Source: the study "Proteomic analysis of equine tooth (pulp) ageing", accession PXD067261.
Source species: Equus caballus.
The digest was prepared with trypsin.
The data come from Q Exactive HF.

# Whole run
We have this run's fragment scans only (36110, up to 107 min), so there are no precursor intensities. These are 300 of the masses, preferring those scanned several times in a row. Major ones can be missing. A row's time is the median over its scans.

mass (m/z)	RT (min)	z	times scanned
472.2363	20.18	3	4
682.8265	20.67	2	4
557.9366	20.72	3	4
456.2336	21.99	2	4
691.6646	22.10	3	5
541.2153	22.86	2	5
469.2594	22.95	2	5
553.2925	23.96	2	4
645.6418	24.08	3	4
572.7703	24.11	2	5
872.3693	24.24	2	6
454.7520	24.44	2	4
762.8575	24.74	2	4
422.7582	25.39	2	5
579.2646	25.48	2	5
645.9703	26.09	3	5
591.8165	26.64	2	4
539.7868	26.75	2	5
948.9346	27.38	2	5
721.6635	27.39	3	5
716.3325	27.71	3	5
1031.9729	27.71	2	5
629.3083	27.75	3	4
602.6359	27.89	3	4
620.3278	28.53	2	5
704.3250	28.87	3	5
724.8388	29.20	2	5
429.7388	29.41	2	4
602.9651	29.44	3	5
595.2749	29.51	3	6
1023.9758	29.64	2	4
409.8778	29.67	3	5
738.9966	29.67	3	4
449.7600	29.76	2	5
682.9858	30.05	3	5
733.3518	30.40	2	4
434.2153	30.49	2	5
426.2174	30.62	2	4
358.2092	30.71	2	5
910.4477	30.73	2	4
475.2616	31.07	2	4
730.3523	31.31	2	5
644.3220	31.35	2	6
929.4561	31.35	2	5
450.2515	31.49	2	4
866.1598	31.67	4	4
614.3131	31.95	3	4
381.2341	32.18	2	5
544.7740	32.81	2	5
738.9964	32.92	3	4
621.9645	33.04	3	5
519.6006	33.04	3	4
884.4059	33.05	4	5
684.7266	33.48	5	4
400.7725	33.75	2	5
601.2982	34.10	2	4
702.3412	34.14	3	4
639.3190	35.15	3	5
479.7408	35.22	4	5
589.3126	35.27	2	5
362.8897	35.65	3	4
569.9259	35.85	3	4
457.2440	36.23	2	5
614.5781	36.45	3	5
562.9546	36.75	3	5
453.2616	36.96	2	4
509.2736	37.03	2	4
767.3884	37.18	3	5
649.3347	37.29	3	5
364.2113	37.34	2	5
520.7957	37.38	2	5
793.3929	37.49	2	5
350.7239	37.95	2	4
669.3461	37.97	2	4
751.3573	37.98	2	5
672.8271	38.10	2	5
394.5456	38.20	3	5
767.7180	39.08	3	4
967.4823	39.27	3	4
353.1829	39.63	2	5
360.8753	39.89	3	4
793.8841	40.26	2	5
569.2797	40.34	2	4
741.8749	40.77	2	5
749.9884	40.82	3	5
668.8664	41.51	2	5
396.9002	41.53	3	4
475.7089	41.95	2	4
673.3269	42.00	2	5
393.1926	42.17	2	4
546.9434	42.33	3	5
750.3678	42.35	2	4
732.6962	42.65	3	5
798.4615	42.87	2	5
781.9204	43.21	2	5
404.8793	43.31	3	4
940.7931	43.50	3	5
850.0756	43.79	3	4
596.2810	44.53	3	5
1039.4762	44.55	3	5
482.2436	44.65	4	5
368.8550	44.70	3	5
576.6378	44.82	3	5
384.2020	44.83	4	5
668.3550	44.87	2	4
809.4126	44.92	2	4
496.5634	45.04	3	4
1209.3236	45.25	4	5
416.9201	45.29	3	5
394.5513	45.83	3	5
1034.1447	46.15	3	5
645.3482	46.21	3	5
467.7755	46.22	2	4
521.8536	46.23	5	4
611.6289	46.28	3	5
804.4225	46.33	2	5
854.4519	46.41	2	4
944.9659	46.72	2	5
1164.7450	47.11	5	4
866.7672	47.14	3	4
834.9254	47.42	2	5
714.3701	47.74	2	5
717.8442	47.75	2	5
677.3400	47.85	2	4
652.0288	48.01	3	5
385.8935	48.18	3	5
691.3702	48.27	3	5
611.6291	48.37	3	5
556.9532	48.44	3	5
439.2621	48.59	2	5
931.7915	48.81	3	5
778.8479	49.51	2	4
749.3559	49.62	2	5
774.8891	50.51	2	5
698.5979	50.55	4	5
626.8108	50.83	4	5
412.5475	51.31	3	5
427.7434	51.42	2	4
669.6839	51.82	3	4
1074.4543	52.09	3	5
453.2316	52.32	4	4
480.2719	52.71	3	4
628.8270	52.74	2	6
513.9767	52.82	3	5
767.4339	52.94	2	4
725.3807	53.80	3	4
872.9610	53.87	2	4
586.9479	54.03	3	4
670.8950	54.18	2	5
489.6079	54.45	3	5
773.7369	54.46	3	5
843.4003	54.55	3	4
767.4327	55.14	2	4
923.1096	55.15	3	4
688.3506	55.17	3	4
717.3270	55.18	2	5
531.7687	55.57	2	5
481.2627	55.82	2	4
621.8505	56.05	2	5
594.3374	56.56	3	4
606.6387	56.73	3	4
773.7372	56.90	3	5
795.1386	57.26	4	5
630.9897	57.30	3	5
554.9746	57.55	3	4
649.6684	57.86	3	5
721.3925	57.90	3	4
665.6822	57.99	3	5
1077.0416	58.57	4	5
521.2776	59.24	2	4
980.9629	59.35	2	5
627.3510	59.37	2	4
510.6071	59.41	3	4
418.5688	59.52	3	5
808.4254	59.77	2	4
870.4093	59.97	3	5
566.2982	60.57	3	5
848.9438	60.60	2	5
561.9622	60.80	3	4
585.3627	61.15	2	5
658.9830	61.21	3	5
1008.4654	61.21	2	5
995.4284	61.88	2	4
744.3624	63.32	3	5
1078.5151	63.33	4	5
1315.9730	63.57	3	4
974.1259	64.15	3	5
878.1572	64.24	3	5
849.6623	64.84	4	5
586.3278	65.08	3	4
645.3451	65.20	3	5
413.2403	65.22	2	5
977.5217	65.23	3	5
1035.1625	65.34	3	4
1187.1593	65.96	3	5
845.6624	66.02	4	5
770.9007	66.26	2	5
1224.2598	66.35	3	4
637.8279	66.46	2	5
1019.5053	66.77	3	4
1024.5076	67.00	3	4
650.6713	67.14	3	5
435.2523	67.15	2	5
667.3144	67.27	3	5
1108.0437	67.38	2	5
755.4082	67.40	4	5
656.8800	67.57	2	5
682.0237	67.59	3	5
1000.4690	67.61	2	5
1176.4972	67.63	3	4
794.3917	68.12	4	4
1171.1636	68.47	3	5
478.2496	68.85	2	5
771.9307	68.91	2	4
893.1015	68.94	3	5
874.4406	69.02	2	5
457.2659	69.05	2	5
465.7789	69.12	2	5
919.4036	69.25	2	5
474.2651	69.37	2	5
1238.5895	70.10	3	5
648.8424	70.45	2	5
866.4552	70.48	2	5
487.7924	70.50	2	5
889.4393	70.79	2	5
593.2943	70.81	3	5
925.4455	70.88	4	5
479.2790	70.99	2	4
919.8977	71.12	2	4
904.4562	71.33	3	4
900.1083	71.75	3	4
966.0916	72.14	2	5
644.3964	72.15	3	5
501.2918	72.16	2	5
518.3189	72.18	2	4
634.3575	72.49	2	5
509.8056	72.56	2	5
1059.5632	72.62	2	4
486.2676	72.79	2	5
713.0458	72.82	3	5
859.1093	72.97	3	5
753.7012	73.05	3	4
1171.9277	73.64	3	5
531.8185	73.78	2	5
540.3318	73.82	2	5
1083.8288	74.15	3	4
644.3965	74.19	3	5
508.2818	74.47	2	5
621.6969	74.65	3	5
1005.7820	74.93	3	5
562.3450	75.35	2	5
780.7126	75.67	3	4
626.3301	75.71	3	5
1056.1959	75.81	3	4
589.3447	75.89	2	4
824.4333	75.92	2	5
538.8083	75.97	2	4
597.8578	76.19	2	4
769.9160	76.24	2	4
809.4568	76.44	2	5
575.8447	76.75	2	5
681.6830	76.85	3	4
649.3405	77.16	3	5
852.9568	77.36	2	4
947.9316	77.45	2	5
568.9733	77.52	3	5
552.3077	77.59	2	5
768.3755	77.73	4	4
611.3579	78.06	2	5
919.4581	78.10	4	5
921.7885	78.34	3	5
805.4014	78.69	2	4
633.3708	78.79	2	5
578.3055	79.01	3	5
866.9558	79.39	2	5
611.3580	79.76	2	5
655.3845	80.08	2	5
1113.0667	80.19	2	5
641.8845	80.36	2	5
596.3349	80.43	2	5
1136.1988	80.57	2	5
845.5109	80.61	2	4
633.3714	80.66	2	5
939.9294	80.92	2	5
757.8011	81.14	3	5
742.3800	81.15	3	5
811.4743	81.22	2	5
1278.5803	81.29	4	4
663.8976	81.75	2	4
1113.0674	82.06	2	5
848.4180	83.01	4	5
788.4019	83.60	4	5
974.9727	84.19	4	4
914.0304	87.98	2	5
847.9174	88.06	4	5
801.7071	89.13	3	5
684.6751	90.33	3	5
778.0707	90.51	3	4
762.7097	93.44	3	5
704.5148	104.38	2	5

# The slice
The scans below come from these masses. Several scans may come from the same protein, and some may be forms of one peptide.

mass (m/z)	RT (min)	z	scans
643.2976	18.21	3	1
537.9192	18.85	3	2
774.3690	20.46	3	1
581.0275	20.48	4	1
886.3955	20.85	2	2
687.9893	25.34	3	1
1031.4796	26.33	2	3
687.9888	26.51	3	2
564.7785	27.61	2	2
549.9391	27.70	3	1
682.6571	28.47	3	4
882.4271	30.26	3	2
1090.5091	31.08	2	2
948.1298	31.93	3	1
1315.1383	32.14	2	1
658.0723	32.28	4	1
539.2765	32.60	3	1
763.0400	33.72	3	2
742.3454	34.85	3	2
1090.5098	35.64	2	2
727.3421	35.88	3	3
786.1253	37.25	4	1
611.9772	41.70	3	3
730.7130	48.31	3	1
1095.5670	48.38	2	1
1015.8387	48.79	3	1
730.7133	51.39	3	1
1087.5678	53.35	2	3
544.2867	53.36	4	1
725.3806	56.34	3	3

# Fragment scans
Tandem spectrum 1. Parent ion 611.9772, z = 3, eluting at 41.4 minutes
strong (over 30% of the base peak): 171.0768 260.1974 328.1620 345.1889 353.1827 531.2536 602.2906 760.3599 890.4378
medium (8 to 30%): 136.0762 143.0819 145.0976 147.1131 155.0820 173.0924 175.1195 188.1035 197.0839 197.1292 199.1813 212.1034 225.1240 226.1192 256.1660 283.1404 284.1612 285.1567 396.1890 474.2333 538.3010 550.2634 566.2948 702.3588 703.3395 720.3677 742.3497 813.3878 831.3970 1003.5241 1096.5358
Marked peaks: y1 +R = 175.1195; y3 +P(ox)G = 345.1889; y4 +E = 474.2333; y5 +G = 531.2536; y6 +A = 602.2906; y7 +T = 703.3395; y8 +G = 760.3599; y9 +A = 831.3970; b2 +GP = 155.0820; b6 = 550.2634; b8 +GL = 720.3677; b10 +P(ox)G = 890.4378; b11 +L = 1003.5241; y3-17 = 328.1620; y8-18 = 742.3497; y9-18 = 813.3878; y12-18 = 1096.5358; b8-18 = 702.3588; internal-P(ox)G-28 = 143.0819; internal-TA-28 = 145.0976; internal-P(ox)G = 171.0768; internal-TA = 173.0924; internal-PQ = 226.1192; internal-GPQ = 283.1404; internal-GLP(ox) = 284.1612; internal-P(ox)GPQ = 396.1890; internal-P(ox)GPQGL = 566.2948
Putative IDs:
- GPP(ox)GPQGLP(ox)GLAGTAGEP(ox)GR (leaning)

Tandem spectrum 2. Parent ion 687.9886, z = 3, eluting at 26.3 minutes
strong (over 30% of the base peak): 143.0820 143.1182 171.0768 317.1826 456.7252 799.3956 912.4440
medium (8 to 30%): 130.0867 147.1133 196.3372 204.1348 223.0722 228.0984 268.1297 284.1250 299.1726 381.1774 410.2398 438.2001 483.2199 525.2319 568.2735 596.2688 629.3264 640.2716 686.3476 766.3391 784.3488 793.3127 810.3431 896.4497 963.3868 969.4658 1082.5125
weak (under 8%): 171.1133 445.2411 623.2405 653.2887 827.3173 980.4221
Marked peaks: y1 +K = 147.1133; y2 +G = 204.1348; y3 +P(ox) = 317.1826; y5 +GA = 445.2411; y7 +PS = 629.3264; y8 +G = 686.3476; y9 +P(ox) = 799.3956; y10 +P(ox) = 912.4440; y10^2 = 456.7252; y11 +G = 969.4658; y12 +P(ox) = 1082.5125; b2 +GL = 171.1133; y1-17 = 130.0867; y3-18 = 299.1726; a2 = 143.1182; internal-P(ox)G-28 = 143.0820; internal-P(ox)G = 171.0768; internal-NP(ox) = 228.0984; internal-P(ox)GP = 268.1297; internal-P(ox)GP(ox) = 284.1250; internal-P(ox)GPP(ox) = 381.1774; internal-P(ox)GPP(ox)G = 438.2001; internal-P(ox)GPSGA = 483.2199; internal-P(ox)GPP(ox)GS = 525.2319
Putative IDs:
- GLP(ox)GPP(ox)GSNGNP(ox)GP(ox)P(ox)GPSGAP(ox)GK (tentative)

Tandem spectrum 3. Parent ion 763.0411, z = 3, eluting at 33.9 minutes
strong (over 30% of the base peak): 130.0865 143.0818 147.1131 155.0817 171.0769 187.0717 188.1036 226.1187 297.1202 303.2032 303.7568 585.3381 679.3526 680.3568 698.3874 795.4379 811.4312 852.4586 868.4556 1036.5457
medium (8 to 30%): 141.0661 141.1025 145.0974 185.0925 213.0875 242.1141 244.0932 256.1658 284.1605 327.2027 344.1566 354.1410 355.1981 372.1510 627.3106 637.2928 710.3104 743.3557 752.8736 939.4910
Marked peaks: y1 +K = 147.1131; y3 +GV = 303.2032; y6 +GPQ = 585.3381; y7 +P(ox) = 698.3874; y8 +P(ox) = 811.4312; y9 +G = 868.4556; y10 +A = 939.4910; y11 +P = 1036.5457; y17^2 = 752.8736; b2 +GE = 187.0717; b3 +G = 244.0932; b5 +GA = 372.1510; y1-17 = 130.0865; b5-18 = 354.1410; b8-18 = 637.2928; a5 = 344.1566; internal-P(ox)G-28 = 143.0818; internal-GP = 155.0817; internal-P(ox)G = 171.0769; internal-AP(ox) = 185.0925; internal-PQ = 226.1187; internal-GAP(ox) = 242.1141; internal-P(ox)GI = 284.1605; internal-AP(ox)GI = 355.1981
Putative IDs:
- GEGGAP(ox)GIAGPP(ox)GGSGPAGP(ox)P(ox)GPQGVK (doubtful)

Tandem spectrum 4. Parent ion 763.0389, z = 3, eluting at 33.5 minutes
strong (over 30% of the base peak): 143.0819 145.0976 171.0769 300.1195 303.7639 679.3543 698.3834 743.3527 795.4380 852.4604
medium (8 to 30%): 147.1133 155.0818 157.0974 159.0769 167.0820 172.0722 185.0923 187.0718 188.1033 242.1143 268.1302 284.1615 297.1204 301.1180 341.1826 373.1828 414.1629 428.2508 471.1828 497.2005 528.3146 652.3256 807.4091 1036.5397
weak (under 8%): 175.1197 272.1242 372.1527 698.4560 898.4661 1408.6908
Marked peaks: y1 +K = 147.1133; y5 = 528.3146; y7 +P(ox)G = 698.3834; y8 +P = 795.4380; y9 +G = 852.4604; y11 +P(ox)A = 1036.5397; b2 +GE = 187.0718; b4 +GG = 301.1180; b5 +A = 372.1527; y7-17^2 = 341.1826; a2 = 159.0769; internal-GAP(ox) = 242.1143; internal-GPP(ox) = 268.1302; internal-P(ox)GI = 284.1615
Putative IDs:
- GEGGAP(ox)GIAGPP(ox)GGSGP(ox)AGPP(ox)GPQGVK (doubtful)
- GEGGAP(ox)GIAGP(ox)P(ox)GGSGPAGPP(ox)GPQGVK (doubtful)
The doubt is over which residue is modified.

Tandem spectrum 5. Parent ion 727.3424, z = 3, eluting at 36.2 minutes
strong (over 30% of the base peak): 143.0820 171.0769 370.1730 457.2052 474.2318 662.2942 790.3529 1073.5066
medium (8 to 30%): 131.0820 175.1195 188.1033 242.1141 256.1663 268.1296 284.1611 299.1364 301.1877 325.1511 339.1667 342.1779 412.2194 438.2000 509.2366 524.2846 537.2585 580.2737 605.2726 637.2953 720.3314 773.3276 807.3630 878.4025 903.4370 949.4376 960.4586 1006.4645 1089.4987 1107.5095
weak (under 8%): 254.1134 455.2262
Marked peaks: y1 +R = 175.1195; y4 +P(ox)GE = 474.2318; y5 +M = 605.2726; y6 +G = 662.2942; y7 +Q = 790.3529; y8 +L = 903.4370; y9 +G = 960.4586; y10 +P(ox) = 1073.5066; y10^2 = 537.2585; b2 +GP(ox) = 171.0769; b3 +A = 242.1141; b4 +G = 299.1364; b5 +A = 370.1730; b8 +P(ox)GP = 637.2953; b10 +P(ox)G = 807.3630; b11 +A = 878.4025; b12 +A = 949.4376; b13 +G = 1006.4645; b14 +T = 1107.5095; y4-17 = 457.2052; y7-17 = 773.3276; b14-18 = 1089.4987; a2 = 143.0820; a5 = 342.1779; internal-P(ox)GP = 268.1296; internal-P(ox)GL = 284.1611; internal-GPP(ox)G = 325.1511; internal-AP(ox)GP = 339.1667; internal-P(ox)GLQ = 412.2194; internal-P(ox)GPP(ox)G = 438.2000; internal-P(ox)GPP(ox)GA = 509.2366
Putative IDs:
- GP(ox)AGAP(ox)GPP(ox)GAAGTP(ox)GLQGMP(ox)GER (leaning)

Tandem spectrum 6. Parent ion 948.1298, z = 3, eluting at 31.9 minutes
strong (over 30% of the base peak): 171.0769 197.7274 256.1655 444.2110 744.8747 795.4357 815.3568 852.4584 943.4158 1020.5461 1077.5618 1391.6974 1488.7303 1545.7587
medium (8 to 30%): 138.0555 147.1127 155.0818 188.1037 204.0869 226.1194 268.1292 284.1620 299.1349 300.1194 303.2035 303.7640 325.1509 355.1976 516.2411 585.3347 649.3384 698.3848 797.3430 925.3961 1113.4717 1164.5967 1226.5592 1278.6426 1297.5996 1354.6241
Marked peaks: y1 +K = 147.1127; y3 +GV = 303.2035; y6 +GPQ = 585.3347; y7 +P(ox) = 698.3848; y8 +P = 795.4357; y9 +G = 852.4584; y11 +PA = 1020.5461; y12 +G = 1077.5618; y13 +S = 1164.5967; y15 +GG = 1278.6426; y16 +P(ox) = 1391.6974; b4 = 299.1349; internal-GPA = 226.1194; internal-GPP(ox) = 268.1292; internal-P(ox)GI = 284.1620; internal-P(ox)GE = 300.1194; internal-GPP(ox)G = 325.1509; internal-AP(ox)GI = 355.1976; internal-EKGE = 444.2110
Putative IDs:
- GAP(ox)GEKGEGGAP(ox)GIAGP(ox)P(ox)GGSGPAGPP(ox)GPQGVK (doubtful)

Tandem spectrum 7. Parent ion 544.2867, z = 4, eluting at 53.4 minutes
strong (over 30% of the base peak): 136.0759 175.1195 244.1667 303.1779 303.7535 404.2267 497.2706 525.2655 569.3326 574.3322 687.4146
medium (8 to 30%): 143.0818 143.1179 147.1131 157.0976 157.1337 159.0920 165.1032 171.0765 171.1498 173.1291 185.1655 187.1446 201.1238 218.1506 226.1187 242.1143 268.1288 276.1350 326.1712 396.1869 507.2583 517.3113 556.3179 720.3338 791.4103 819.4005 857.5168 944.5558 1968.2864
Marked peaks: -
Putative IDs: no reliable match

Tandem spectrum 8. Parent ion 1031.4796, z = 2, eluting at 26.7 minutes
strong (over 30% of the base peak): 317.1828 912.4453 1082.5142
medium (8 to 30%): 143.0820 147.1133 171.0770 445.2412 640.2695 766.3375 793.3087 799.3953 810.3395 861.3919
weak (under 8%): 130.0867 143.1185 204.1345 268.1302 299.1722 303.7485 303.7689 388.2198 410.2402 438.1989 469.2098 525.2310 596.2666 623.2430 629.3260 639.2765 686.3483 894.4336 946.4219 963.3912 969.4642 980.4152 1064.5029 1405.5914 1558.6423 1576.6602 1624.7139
Marked peaks: y1 +K = 147.1133; y2 +G = 204.1345; y3 +P(ox) = 317.1828; y4 +A = 388.2198; y5 +G = 445.2412; y7 +PS = 629.3260; y8 +G = 686.3483; y9 +P(ox) = 799.3953; y10 +P(ox) = 912.4453; y11 +G = 969.4642; y12 +P(ox) = 1082.5142; y18 = 1624.7139; y19^2 +P = 861.3919; y21^2 +P(ox)G = 946.4219; y1-17 = 130.0867; y3-18 = 299.1722; y10-18 = 894.4336; y12-18 = 1064.5029; a2 = 143.1185; internal-P(ox)G-28 = 143.0820; internal-P(ox)G = 171.0770; internal-P(ox)GP = 268.1302; internal-P(ox)GPP(ox)G = 438.1989; internal-P(ox)GPP(ox)GS = 525.2310
Putative IDs:
- GLP(ox)GPP(ox)GSNGNP(ox)GP(ox)P(ox)GPSGAP(ox)GK (leaning)

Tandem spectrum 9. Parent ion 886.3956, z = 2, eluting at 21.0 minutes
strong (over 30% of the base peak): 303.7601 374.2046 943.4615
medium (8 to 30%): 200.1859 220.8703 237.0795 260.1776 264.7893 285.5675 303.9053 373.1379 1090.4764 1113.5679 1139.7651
Marked peaks: y4 = 374.2046; y10 = 943.4615; y12 +GL = 1113.5679; internal-P(ox)GSD = 373.1379
Putative IDs:
- DGNP(ox)GSDGLP(ox)GRDGAP(ox)GGK (doubtful)

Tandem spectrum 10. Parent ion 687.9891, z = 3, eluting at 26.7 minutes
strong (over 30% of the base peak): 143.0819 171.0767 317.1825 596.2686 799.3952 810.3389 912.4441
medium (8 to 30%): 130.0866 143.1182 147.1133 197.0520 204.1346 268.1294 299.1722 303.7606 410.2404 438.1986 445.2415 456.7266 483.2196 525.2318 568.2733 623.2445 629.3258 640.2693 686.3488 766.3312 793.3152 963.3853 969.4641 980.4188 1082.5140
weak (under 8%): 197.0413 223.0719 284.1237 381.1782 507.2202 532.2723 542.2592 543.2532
Marked peaks: y1 +K = 147.1133; y2 +G = 204.1346; y3 +P(ox) = 317.1825; y5 +GA = 445.2415; y6 +S = 532.2723; y7 +P = 629.3258; y8 +G = 686.3488; y9 +P(ox) = 799.3952; y10 +P(ox) = 912.4441; y10^2 = 456.7266; y11 +G = 969.4641; y12 +P(ox) = 1082.5140; y1-17 = 130.0866; y3-18 = 299.1722; a2 = 143.1182; internal-P(ox)G-28 = 143.0819; internal-P(ox)G = 171.0767; internal-P(ox)GP = 268.1294; internal-P(ox)GP(ox) = 284.1237; internal-P(ox)GPP(ox) = 381.1782; internal-P(ox)GPP(ox)G = 438.1986; internal-P(ox)GPSGA = 483.2196; internal-P(ox)GPP(ox)GS = 525.2318
Putative IDs:
- GLP(ox)GPP(ox)GSNGNP(ox)GP(ox)P(ox)GPSGAP(ox)GK (tentative)

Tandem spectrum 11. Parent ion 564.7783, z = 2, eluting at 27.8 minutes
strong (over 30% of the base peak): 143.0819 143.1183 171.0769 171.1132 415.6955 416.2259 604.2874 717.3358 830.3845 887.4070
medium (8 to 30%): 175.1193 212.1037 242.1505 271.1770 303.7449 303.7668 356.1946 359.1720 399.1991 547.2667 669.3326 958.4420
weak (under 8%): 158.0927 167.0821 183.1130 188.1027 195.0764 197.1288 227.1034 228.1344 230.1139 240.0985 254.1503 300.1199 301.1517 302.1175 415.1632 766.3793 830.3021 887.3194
Marked peaks: y1 +R = 175.1193; y4 +P(ox)GA = 416.2259; y5 +M = 547.2667; y6 +G = 604.2874; y7 +P(ox) = 717.3358; y7^2 = 359.1720; y8 +P(ox) = 830.3845; y8^2 = 415.6955; y9 +G = 887.4070; y10 +A = 958.4420; b2 +GL = 171.1132; b3 +A = 242.1505; y1-17 = 158.0927; y4-17 = 399.1991; a2 = 143.1183; internal-GP(ox)-28 = 143.0819; internal-GP(ox) = 171.0769; internal-P(ox)P(ox) = 227.1034; internal-P(ox)GM = 302.1175; internal-P(ox)P(ox)GM = 415.1632
Putative IDs:
- GLAGP(ox)P(ox)GMP(ox)GAR (leaning)

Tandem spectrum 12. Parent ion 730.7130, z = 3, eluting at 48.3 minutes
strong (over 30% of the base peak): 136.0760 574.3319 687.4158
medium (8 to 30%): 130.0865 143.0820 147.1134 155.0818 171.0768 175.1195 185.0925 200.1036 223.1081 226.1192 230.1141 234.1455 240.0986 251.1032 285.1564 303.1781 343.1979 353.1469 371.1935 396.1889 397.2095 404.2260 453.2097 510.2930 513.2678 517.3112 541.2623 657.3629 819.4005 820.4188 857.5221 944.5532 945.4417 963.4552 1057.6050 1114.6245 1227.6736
Marked peaks: y1 +R = 175.1195; y3 +GA = 303.1781; y4 +T = 404.2260; y5 +I = 517.3112; y6 +G = 574.3319; y7 +I = 687.4158; y9 +GL = 857.5221; y10 +S = 944.5532; y11 +P(ox) = 1057.6050; y12 +G = 1114.6245; y13 +P(ox) = 1227.6736; b11 = 963.4552; b3-18 = 240.0986; b11-18 = 945.4417; a3 = 230.1141; internal-P(ox)G-28 = 143.0820; internal-GP = 155.0818; internal-P(ox)G = 171.0768; internal-PQ = 226.1192; internal-ITGA = 343.1979; internal-P(ox)SGL = 371.1935; internal-P(ox)GPQ = 396.1889; internal-P(ox)GPQG = 453.2097; internal-P(ox)GP(ox)SGL = 541.2623
Putative IDs:
- GSP(ox)GPQGPP(ox)GVP(ox)GP(ox)SGLIGITGAR (doubtful)

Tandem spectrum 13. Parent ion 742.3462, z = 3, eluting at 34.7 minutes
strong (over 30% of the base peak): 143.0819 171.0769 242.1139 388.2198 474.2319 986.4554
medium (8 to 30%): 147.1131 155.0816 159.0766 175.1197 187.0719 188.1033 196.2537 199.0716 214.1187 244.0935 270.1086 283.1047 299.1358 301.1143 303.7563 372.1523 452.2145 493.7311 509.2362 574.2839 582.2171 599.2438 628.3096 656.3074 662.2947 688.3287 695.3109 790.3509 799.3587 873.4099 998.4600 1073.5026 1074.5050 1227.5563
Marked peaks: y1 +K = 147.1131; y4 +P(ox)GA = 388.2198; y6 +GE = 574.2839; y7 +N = 688.3287; y9 +GQ = 873.4099; y10 +P(ox) = 986.4554; y10^2 = 493.7311; y13 +P(ox)GA = 1227.5563; b2 +GE = 187.0719; b11 = 998.4600; y8-17 = 799.3587; a2 = 159.0766; internal-GP(ox)A = 242.1139; internal-NGE-18 = 283.1047; internal-P(ox)GQ = 299.1358; internal-NGE = 301.1143; internal-PP(ox)GP(ox)A = 452.2145; internal-PP(ox)GP(ox)AG = 509.2362; internal-P(ox)GQNGE = 599.2438
Putative IDs:
- GEVGPP(ox)GP(ox)AGFP(ox)GAP(ox)GQNGEP(ox)GAK (doubtful)
- GEVGP(ox)P(ox)GPAGFP(ox)GAP(ox)GQNGEP(ox)GAK (doubtful)
The doubt is over which residue is modified.

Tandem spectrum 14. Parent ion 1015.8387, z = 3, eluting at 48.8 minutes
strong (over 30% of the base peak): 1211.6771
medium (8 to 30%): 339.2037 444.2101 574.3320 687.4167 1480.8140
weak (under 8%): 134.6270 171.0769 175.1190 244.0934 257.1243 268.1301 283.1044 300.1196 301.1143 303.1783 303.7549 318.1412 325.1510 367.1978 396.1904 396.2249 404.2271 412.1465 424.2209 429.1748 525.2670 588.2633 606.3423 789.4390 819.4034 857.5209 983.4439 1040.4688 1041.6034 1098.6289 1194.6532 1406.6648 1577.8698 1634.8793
Marked peaks: y1 +R = 175.1190; y3 +GA = 303.1783; y4 +T = 404.2271; y6 +GI = 574.3320; y7 +I = 687.4167; y9 +GL = 857.5209; y11 +PS = 1041.6034; y12 +G = 1098.6289; y13 +P(ox) = 1211.6771; y13^2 = 606.3423; y16 +P(ox)GV = 1480.8140; y17 +P = 1577.8698; y17^2 = 789.4390; y18 +G = 1634.8793; b3 +GDA = 244.0934; b4 +G = 301.1143; b5 +Q = 429.1748; y13-17 = 1194.6532; b4-18 = 283.1044; b5-17 = 412.1465; internal-P(ox)G = 171.0769; internal-AGQ = 257.1243; internal-GPP(ox) = 268.1301; internal-P(ox)GE = 300.1196; internal-GPP(ox)G = 325.1510; internal-PP(ox)GV = 367.1978; internal-P(ox)QGP = 396.1904; internal-P(ox)GPSGL = 525.2670
Putative IDs:
- GDAGQP(ox)GEKGSP(ox)GP(ox)QGPP(ox)GVP(ox)GPSGLIGITGAR (doubtful)

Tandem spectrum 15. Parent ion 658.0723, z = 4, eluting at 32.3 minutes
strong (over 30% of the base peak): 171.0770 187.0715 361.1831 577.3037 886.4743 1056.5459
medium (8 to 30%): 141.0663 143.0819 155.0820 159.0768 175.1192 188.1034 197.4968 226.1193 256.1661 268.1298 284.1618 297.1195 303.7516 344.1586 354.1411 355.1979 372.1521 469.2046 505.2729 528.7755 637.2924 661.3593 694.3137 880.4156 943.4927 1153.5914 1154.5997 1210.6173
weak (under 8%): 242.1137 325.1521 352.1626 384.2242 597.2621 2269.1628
Marked peaks: -
Putative IDs: no reliable match

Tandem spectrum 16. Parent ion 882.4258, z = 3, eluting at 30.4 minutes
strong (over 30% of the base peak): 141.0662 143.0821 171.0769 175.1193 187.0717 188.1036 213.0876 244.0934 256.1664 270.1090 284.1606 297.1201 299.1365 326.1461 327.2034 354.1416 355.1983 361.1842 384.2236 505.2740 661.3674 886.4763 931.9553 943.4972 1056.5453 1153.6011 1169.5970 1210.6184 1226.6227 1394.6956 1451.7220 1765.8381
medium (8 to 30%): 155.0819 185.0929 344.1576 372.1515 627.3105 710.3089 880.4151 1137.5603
Marked peaks: -
Putative IDs: unidentified

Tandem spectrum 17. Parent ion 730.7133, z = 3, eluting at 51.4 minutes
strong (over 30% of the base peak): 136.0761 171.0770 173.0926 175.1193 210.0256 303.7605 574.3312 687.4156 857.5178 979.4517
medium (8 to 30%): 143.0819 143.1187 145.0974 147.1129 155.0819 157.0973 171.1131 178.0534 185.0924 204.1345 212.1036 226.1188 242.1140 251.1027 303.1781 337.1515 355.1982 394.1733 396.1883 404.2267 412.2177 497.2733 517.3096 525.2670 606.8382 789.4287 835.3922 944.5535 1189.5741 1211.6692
Marked peaks: y1 +R = 175.1193; y3 +GA = 303.1781; y4 +T = 404.2267; y5 +I = 517.3096; y6 +G = 574.3312; y7 +I = 687.4156; y9 +GL = 857.5178; y10 +S = 944.5535; y13 +P(ox)GP = 1211.6692; b11 = 979.4517; internal-GPS = 242.1140; internal-PSGL = 355.1982; internal-P(ox)QGP = 396.1883; internal-P(ox)GPSGL = 525.2670
Putative IDs:
- GSP(ox)GP(ox)QGPP(ox)GVP(ox)GPSGLIGITGAR (doubtful)
- GSP(ox)GPQGP(ox)P(ox)GVP(ox)GPSGLIGITGAR (doubtful)
The doubt is over which residue is modified.

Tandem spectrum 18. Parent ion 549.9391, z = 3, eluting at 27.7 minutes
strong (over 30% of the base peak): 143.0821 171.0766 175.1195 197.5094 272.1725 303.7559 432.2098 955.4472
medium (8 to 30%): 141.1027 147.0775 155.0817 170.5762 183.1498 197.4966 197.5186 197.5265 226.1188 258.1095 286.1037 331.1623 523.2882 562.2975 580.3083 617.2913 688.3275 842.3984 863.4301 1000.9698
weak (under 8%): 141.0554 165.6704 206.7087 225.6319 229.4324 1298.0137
Marked peaks: y4 = 432.2098; y6 +GQ = 617.2913; y7 +A = 688.3275; y9 +GP = 842.3984; y10 +P(ox) = 955.4472; b2 +GP = 155.0817; b6 = 523.2882; b7 +G = 580.3083; b10 +P(ox)P(ox)G = 863.4301; b7-18 = 562.2975; internal-GPA = 226.1188; internal-P(ox)GD = 286.1037
Putative IDs:
- GPTGPIGP(ox)P(ox)GPAGQP(ox)GDK (leaning)

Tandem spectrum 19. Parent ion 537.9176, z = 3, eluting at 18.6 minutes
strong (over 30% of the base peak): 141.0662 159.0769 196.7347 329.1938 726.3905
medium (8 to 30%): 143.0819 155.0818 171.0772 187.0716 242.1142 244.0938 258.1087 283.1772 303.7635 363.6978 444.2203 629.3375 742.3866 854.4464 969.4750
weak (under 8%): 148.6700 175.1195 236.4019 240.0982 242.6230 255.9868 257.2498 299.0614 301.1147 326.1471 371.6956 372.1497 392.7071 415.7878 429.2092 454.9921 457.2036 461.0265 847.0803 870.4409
Marked peaks: y1 +R = 175.1195; y3 +GP = 329.1938; y4 +D = 444.2203; y6 +GK = 629.3375; y7 +P = 726.3905; y7^2 = 363.6978; y9 +GA = 854.4464; y10 +D = 969.4750; b2 +GE = 187.0716; a2 = 159.0769; internal-P(ox)G-28 = 143.0819; internal-PG = 155.0818; internal-P(ox)G = 171.0772; internal-P(ox)GS-18 = 240.0982; internal-GAD = 244.0938; internal-P(ox)GS = 258.1087; internal-PGK = 283.1772; internal-GADG = 301.1147; internal-P(ox)GSAGA = 457.2036
Putative IDs:
- GEP(ox)GSAGADGAPGKDGPR (doubtful)

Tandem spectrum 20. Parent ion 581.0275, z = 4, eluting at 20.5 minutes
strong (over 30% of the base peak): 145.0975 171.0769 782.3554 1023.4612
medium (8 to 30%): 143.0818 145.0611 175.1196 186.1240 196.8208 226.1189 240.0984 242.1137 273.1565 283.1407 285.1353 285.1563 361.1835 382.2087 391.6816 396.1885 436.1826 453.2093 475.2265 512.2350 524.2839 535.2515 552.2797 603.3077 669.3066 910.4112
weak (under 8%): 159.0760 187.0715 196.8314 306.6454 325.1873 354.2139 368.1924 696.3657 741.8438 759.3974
Marked peaks: y1 +R = 175.1196; y3 +GE = 361.1835; y4 +N = 475.2265; y5^2 +H = 306.6454; y6 +G = 669.3066; y7 +P(ox) = 782.3554; y7^2 = 391.6816; y8^3 +A = 285.1353; y9 +G = 910.4112; y10 +P(ox) = 1023.4612; y10^2 = 512.2350; b2 +GS = 145.0611; b3-18 = 240.0984; internal-P(ox)G-28 = 143.0818; internal-GE-28 = 159.0760; internal-P(ox)G = 171.0769; internal-KG = 186.1240; internal-GE = 187.0715; internal-P(ox)Q = 242.1137; internal-SGK = 273.1565; internal-QGV = 285.1563
Putative IDs:
- GSP(ox)GP(ox)QGVKGESGKP(ox)GAP(ox)GHNGER (doubtful)

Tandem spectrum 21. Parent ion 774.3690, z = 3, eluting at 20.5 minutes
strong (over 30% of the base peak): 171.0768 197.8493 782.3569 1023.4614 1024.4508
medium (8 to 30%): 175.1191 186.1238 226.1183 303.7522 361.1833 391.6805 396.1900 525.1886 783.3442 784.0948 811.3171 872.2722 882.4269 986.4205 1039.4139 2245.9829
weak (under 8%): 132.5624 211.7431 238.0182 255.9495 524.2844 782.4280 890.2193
Marked peaks: y1 +R = 175.1191; y3 +GE = 361.1833; y7 = 782.3569; y7^2 = 391.6805; y10 +P(ox)GA = 1023.4614
Putative IDs:
- GSP(ox)GP(ox)QGVKGESGKP(ox)GAP(ox)GHNGER (doubtful)

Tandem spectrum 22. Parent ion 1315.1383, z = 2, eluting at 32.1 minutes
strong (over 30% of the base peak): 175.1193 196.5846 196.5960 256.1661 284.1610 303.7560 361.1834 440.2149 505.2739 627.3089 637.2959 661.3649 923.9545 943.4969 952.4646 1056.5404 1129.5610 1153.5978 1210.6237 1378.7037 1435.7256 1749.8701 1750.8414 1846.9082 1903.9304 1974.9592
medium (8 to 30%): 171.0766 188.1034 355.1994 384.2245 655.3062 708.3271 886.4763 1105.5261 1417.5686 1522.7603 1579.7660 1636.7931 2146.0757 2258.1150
Marked peaks: -
Putative IDs: unidentified

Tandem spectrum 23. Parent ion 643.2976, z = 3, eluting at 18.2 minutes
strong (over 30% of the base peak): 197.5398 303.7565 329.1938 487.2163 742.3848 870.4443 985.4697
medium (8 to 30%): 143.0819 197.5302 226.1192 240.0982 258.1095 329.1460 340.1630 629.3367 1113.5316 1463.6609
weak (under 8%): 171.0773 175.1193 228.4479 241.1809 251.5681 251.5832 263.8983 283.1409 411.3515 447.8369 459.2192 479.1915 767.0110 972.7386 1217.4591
Marked peaks: y1 +R = 175.1193; y3 +GP = 329.1938; y6 +GKD = 629.3367; y7 +P(ox) = 742.3848; y9 +GA = 870.4443; y10 +D = 985.4697; y12 +GA = 1113.5316; b5 = 487.2163; b7^2 +P(ox)G = 329.1460; b3-18 = 283.1409; b4-18 = 340.1630; b4-17^2 = 171.0773; a5 = 459.2192; internal-P(ox)GS-18 = 240.0982; internal-P(ox)GS = 258.1095
Putative IDs:
- GDKGEP(ox)GSAGADGAP(ox)GKDGPR (tentative)

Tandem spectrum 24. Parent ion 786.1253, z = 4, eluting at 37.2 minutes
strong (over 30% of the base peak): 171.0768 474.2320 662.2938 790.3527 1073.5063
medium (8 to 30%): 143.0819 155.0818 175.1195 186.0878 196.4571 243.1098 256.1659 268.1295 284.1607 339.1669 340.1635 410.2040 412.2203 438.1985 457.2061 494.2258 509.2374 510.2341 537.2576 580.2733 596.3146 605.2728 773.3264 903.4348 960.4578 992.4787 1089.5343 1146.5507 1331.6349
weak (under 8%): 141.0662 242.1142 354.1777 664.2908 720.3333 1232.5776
Marked peaks: y1 +R = 175.1195; y4 +P(ox)GE = 474.2320; y5 +M = 605.2728; y6 +G = 662.2938; y7 +Q = 790.3527; y8 +L = 903.4348; y9 +G = 960.4578; y10 +P(ox) = 1073.5063; y10^2 = 537.2576; y25^2 = 1146.5507; b3 +GGA = 186.0878; b4 +G = 243.1098; b5 +P = 340.1635; b7 +P(ox)G = 510.2341; b17 = 1331.6349; y4-17 = 457.2061; y7-17 = 773.3264; b13-18^2 = 509.2374; internal-AA = 143.0819; internal-GP = 155.0818; internal-P(ox)G = 171.0768; internal-GAP(ox) = 242.1142; internal-GPP(ox) = 268.1295; internal-P(ox)GL = 284.1607; internal-AGPP(ox) = 339.1669; internal-PAGAP(ox) = 410.2040; internal-P(ox)GLQ = 412.2203; internal-P(ox)GPP(ox)G = 438.1985; internal-PP(ox)GPE = 494.2258
Putative IDs:
- GGAGPP(ox)GPEGGKGPAGAP(ox)GPP(ox)GAAGTP(ox)GLQGMP(ox)GER (doubtful)

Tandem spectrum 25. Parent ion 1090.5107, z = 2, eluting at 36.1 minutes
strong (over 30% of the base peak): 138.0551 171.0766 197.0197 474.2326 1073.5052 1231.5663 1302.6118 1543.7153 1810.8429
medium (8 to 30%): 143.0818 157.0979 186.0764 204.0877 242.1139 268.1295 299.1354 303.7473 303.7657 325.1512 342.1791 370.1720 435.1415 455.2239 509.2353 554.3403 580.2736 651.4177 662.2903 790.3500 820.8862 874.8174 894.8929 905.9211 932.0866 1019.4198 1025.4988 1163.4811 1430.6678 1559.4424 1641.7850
Marked peaks: y4 = 474.2326; y6 +GM = 662.2903; y7 +Q = 790.3500; y10 +P(ox)GL = 1073.5052; y12 +GT = 1231.5663; y13 +A = 1302.6118; y15 +GA = 1430.6678; y16 +P(ox) = 1543.7153; y17^2 +P = 820.8862; y19 +P(ox)G = 1810.8429; y19^2 = 905.9211; b2 +GP(ox) = 171.0766; b3 +A = 242.1139; b4 +G = 299.1354; b5 +A = 370.1720; a2 = 143.0818; a5 = 342.1791; internal-P(ox)GP = 268.1295; internal-GPP(ox)G = 325.1512; internal-P(ox)GPP(ox)GA = 509.2353
Putative IDs:
- GP(ox)AGAP(ox)GPP(ox)GAAGTP(ox)GLQGMP(ox)GER (leaning)

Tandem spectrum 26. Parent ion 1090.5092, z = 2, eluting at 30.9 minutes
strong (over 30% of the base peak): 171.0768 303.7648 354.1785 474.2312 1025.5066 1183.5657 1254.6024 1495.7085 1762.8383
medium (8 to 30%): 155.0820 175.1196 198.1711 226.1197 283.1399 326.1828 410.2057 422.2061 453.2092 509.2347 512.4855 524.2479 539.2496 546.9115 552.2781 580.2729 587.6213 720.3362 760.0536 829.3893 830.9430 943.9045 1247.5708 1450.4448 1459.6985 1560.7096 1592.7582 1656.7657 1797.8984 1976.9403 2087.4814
Marked peaks: y1 +R = 175.1196; y4 +P(ox)GE = 474.2312; y12 = 1247.5708; y17 = 1656.7657; b2 +GP = 155.0820; b3 +A = 226.1197; b4 +G = 283.1399; b5 +A = 354.1785; b7 +P(ox)G = 524.2479; y10-64 = 1025.5066; y12-64 = 1183.5657; y16-64 = 1495.7085; y19-64 = 1762.8383; a5 = 326.1828; internal-PAGAP(ox) = 410.2057; internal-P(ox)GPP(ox)GA = 509.2347
Putative IDs:
- GPAGAP(ox)GPP(ox)GAAGTP(ox)GLQGM(ox)P(ox)GER (doubtful)

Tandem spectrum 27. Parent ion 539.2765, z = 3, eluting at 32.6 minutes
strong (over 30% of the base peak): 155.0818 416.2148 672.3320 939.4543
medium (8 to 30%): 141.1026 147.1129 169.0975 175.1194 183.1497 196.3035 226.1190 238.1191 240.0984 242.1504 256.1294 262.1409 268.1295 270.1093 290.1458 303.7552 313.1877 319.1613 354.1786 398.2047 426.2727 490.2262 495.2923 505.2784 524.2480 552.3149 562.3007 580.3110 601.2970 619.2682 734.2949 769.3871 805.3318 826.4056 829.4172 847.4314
Marked peaks: y1 +K = 147.1129; y2 +D = 262.1409; y3 +G = 319.1613; y4 +P = 416.2148; y6 +GQ = 601.2970; y7 +A = 672.3320; y8 +P = 769.3871; y9 +G = 826.4056; y10 +P(ox) = 939.4543; b2 +GP = 155.0818; b3 +T = 256.1294; b7 = 580.3110; b10 +PP(ox)G = 847.4314; y4-18 = 398.2047; b3-18 = 238.1191; b6-18 = 505.2784; b7-18 = 562.3007; b10-18 = 829.4172; a7 = 552.3149; internal-PA-28 = 141.1026; internal-PA = 169.0975; internal-QP = 226.1190; internal-GPP(ox) = 268.1295; internal-PGD = 270.1093; internal-PAGQ = 354.1786; internal-P(ox)GPAGQ = 524.2480
Putative IDs:
- GPTGPIGPP(ox)GPAGQPGDK (fairly confident)

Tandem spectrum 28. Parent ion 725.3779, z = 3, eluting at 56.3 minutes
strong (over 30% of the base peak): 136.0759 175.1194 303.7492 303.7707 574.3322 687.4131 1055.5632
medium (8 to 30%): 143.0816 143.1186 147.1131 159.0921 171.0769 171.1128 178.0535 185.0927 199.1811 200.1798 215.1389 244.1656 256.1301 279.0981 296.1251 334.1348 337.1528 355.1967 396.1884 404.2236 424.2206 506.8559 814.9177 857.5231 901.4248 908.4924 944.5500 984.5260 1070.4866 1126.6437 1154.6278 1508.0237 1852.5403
Marked peaks: -
Putative IDs: unassigned

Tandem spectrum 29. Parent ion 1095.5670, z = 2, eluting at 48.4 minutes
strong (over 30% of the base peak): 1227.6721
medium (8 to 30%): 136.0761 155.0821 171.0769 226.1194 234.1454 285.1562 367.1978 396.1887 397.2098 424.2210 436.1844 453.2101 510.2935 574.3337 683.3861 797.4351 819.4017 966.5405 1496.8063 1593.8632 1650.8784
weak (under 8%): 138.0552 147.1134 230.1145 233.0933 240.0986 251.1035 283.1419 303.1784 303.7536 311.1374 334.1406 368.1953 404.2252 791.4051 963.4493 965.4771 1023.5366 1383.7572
Marked peaks: y3 +GAR = 303.1784; y4 +T = 404.2252; y6 +GI = 574.3337; y13 = 1227.6721; y15 +GV = 1383.7572; y16 +P(ox) = 1496.8063; y17 +P = 1593.8632; y17^2 = 797.4351; y18 +G = 1650.8784; y22^2 = 1023.5366; b11 = 963.4493; y15-18^2 = 683.3861; b3-18 = 240.0986; a3 = 230.1145; internal-GP = 155.0821; internal-P(ox)G = 171.0769; internal-PQ = 226.1194; internal-GPQ = 283.1419; internal-PP(ox)GV = 367.1978; internal-P(ox)GPQ = 396.1887; internal-P(ox)GPQG = 453.2101
Putative IDs:
- GSP(ox)GPQGPP(ox)GVP(ox)GP(ox)SGLIGITGAR (tentative)

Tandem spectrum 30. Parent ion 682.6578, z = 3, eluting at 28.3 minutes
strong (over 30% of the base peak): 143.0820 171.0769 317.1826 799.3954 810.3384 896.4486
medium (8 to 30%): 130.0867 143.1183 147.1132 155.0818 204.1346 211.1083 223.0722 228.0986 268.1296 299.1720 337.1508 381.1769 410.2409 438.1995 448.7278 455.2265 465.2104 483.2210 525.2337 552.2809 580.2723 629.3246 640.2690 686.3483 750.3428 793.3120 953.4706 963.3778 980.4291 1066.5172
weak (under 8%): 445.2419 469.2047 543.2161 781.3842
Marked peaks: y1 +K = 147.1132; y2 +G = 204.1346; y3 +P(ox) = 317.1826; y5 +GA = 445.2419; y7 +PS = 629.3246; y8 +G = 686.3483; y9 +P(ox) = 799.3954; y10 +P = 896.4486; y10^2 = 448.7278; y11 +G = 953.4706; y12 +P(ox) = 1066.5172; y1-17 = 130.0867; y3-18 = 299.1720; y9-18 = 781.3842; a2 = 143.1183; internal-P(ox)G-28 = 143.0820; internal-GP = 155.0818; internal-P(ox)G = 171.0769; internal-PP(ox) = 211.1083; internal-NP(ox) = 228.0986; internal-P(ox)GP = 268.1296; internal-P(ox)GPP(ox) = 381.1769; internal-P(ox)GPP(ox)G = 438.1995; internal-PP(ox)GSN = 469.2047; internal-P(ox)GPSGA = 483.2210; internal-P(ox)GPP(ox)GS = 525.2337; internal-P(ox)GSNGN = 543.2161
Putative IDs:
- GLP(ox)GPP(ox)GSNGNP(ox)GPP(ox)GPSGAP(ox)GK (doubtful)

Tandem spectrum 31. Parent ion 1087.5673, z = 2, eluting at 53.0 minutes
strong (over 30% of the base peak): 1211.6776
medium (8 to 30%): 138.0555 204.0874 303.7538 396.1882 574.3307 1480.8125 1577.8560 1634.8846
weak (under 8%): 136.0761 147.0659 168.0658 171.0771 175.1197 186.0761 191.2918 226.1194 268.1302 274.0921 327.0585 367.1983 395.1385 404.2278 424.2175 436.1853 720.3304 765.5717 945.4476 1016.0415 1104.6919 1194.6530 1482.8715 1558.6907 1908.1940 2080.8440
Marked peaks: y1 +R = 175.1197; y4 +TGA = 404.2278; y6 +GI = 574.3307; y13 = 1211.6776; y16 +P(ox)GV = 1480.8125; y17 +P = 1577.8560; y18 +G = 1634.8846; y13-17 = 1194.6530; b11-18 = 945.4476; internal-P(ox)G = 171.0771; internal-PQ = 226.1194; internal-P(ox)GP = 268.1302; internal-PP(ox)GV = 367.1983; internal-P(ox)GPQ = 396.1882
Putative IDs:
- GSP(ox)GPQGPP(ox)GVP(ox)GPSGLIGITGAR (doubtful)

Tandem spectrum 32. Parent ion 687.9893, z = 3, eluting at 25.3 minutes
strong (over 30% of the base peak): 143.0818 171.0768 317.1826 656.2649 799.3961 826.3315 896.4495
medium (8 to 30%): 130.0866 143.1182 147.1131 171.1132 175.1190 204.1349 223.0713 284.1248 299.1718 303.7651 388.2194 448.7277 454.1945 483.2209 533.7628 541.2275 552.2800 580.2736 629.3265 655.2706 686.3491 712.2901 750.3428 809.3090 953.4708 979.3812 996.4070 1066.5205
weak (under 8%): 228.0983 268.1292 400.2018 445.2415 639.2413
Marked peaks: y1 +K = 147.1131; y2 +G = 204.1349; y3 +P(ox) = 317.1826; y4 +A = 388.2194; y5 +G = 445.2415; y7 +PS = 629.3265; y8 +G = 686.3491; y9 +P(ox) = 799.3961; y9^2 = 400.2018; y10 +P = 896.4495; y10^2 = 448.7277; y11 +G = 953.4708; y12 +P(ox) = 1066.5205; y12^2 = 533.7628; b2 +GL = 171.1132; y1-17 = 130.0866; y3-18 = 299.1718; a2 = 143.1182; internal-P(ox)G-28 = 143.0818; internal-P(ox)G = 171.0768; internal-NP(ox) = 228.0983; internal-P(ox)GP = 268.1292; internal-P(ox)GP(ox) = 284.1248; internal-P(ox)GP(ox)P(ox)G = 454.1945; internal-P(ox)GPSGA = 483.2209; internal-P(ox)GP(ox)P(ox)GS = 541.2275
Putative IDs:
- GLP(ox)GP(ox)P(ox)GSNGNP(ox)GPP(ox)GPSGAP(ox)GK (leaning)

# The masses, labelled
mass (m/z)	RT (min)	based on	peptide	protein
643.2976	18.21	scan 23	GDKGEP(ox)GSAGADGAP(ox)GKDGPR (only a guess)	COL3A1, if the peptide is right
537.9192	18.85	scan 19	GEP(ox)GSAGADGAPGKDGPR (only a guess)	COL3A1, if the peptide is right
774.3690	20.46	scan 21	GSP(ox)GP(ox)QGVKGESGKP(ox)GAP(ox)GHNGER (only a guess)	COL3A1, if the peptide is right
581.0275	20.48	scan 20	GSP(ox)GP(ox)QGVKGESGKP(ox)GAP(ox)GHNGER (only a guess)	COL3A1, if the peptide is right
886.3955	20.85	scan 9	DGNP(ox)GSDGLP(ox)GRDGAP(ox)GGK (only a guess)	COL3A1, if the peptide is right
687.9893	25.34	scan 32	GLP(ox)GP(ox)P(ox)GSNGNP(ox)GPP(ox)GPSGAP(ox)GK (uncertain)	COL3A1, if the peptide is right
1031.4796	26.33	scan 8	GLP(ox)GPP(ox)GSNGNP(ox)GP(ox)P(ox)GPSGAP(ox)GK (uncertain)	COL3A1, if the peptide is right
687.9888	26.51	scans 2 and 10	GLP(ox)GPP(ox)GSNGNP(ox)GP(ox)P(ox)GPSGAP(ox)GK (uncertain)	COL3A1, if the peptide is right
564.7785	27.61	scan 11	GLAGP(ox)P(ox)GMP(ox)GAR (uncertain)	COL3A1, if the peptide is right
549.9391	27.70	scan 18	GPTGPIGP(ox)P(ox)GPAGQP(ox)GDK (uncertain)	COL3A1, if the peptide is right
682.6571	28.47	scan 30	GLP(ox)GPP(ox)GSNGNP(ox)GPP(ox)GPSGAP(ox)GK (only a guess)	COL3A1, if the peptide is right
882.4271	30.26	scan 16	unassigned	-
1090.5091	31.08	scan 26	GPAGAP(ox)GPP(ox)GAAGTP(ox)GLQGM(ox)P(ox)GER (only a guess)	COL3A1, if the peptide is right
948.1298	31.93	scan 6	GAP(ox)GEKGEGGAP(ox)GIAGP(ox)P(ox)GGSGPAGPP(ox)GPQGVK (only a guess)	COL3A1, if the peptide is right
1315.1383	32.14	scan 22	unassigned	-
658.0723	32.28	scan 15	unassigned	-
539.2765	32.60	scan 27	GPTGPIGPP(ox)GPAGQPGDK	COL3A1
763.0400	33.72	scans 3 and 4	GEGGAP(ox)GIAGPP(ox)GGSGPAGP(ox)P(ox)GPQGVK (only a guess)	COL3A1, if the peptide is right
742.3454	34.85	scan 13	GEVGPP(ox)GP(ox)AGFP(ox)GAP(ox)GQNGEP(ox)GAK (only a guess)	COL3A1, if the peptide is right
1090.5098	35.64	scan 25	GP(ox)AGAP(ox)GPP(ox)GAAGTP(ox)GLQGMP(ox)GER (uncertain)	COL3A1, if the peptide is right
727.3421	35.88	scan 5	GP(ox)AGAP(ox)GPP(ox)GAAGTP(ox)GLQGMP(ox)GER (uncertain)	COL3A1, if the peptide is right
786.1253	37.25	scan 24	GGAGPP(ox)GPEGGKGPAGAP(ox)GPP(ox)GAAGTP(ox)GLQGMP(ox)GER (only a guess)	COL3A1, if the peptide is right
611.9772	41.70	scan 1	GPP(ox)GPQGLP(ox)GLAGTAGEP(ox)GR (uncertain)	COL3A1, if the peptide is right
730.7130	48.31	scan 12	GSP(ox)GPQGPP(ox)GVP(ox)GP(ox)SGLIGITGAR (only a guess)	COL3A1, if the peptide is right
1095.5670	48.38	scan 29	GSP(ox)GPQGPP(ox)GVP(ox)GP(ox)SGLIGITGAR (only a guess)	COL3A1, if the peptide is right
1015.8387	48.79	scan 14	GDAGQP(ox)GEKGSP(ox)GP(ox)QGPP(ox)GVP(ox)GPSGLIGITGAR (only a guess)	COL3A1, if the peptide is right
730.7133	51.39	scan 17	GSP(ox)GP(ox)QGPP(ox)GVP(ox)GPSGLIGITGAR (only a guess)	COL3A1, if the peptide is right
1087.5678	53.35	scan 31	GSP(ox)GPQGPP(ox)GVP(ox)GPSGLIGITGAR (only a guess)	COL3A1, if the peptide is right
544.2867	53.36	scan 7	unassigned	-
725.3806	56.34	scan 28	unassigned	-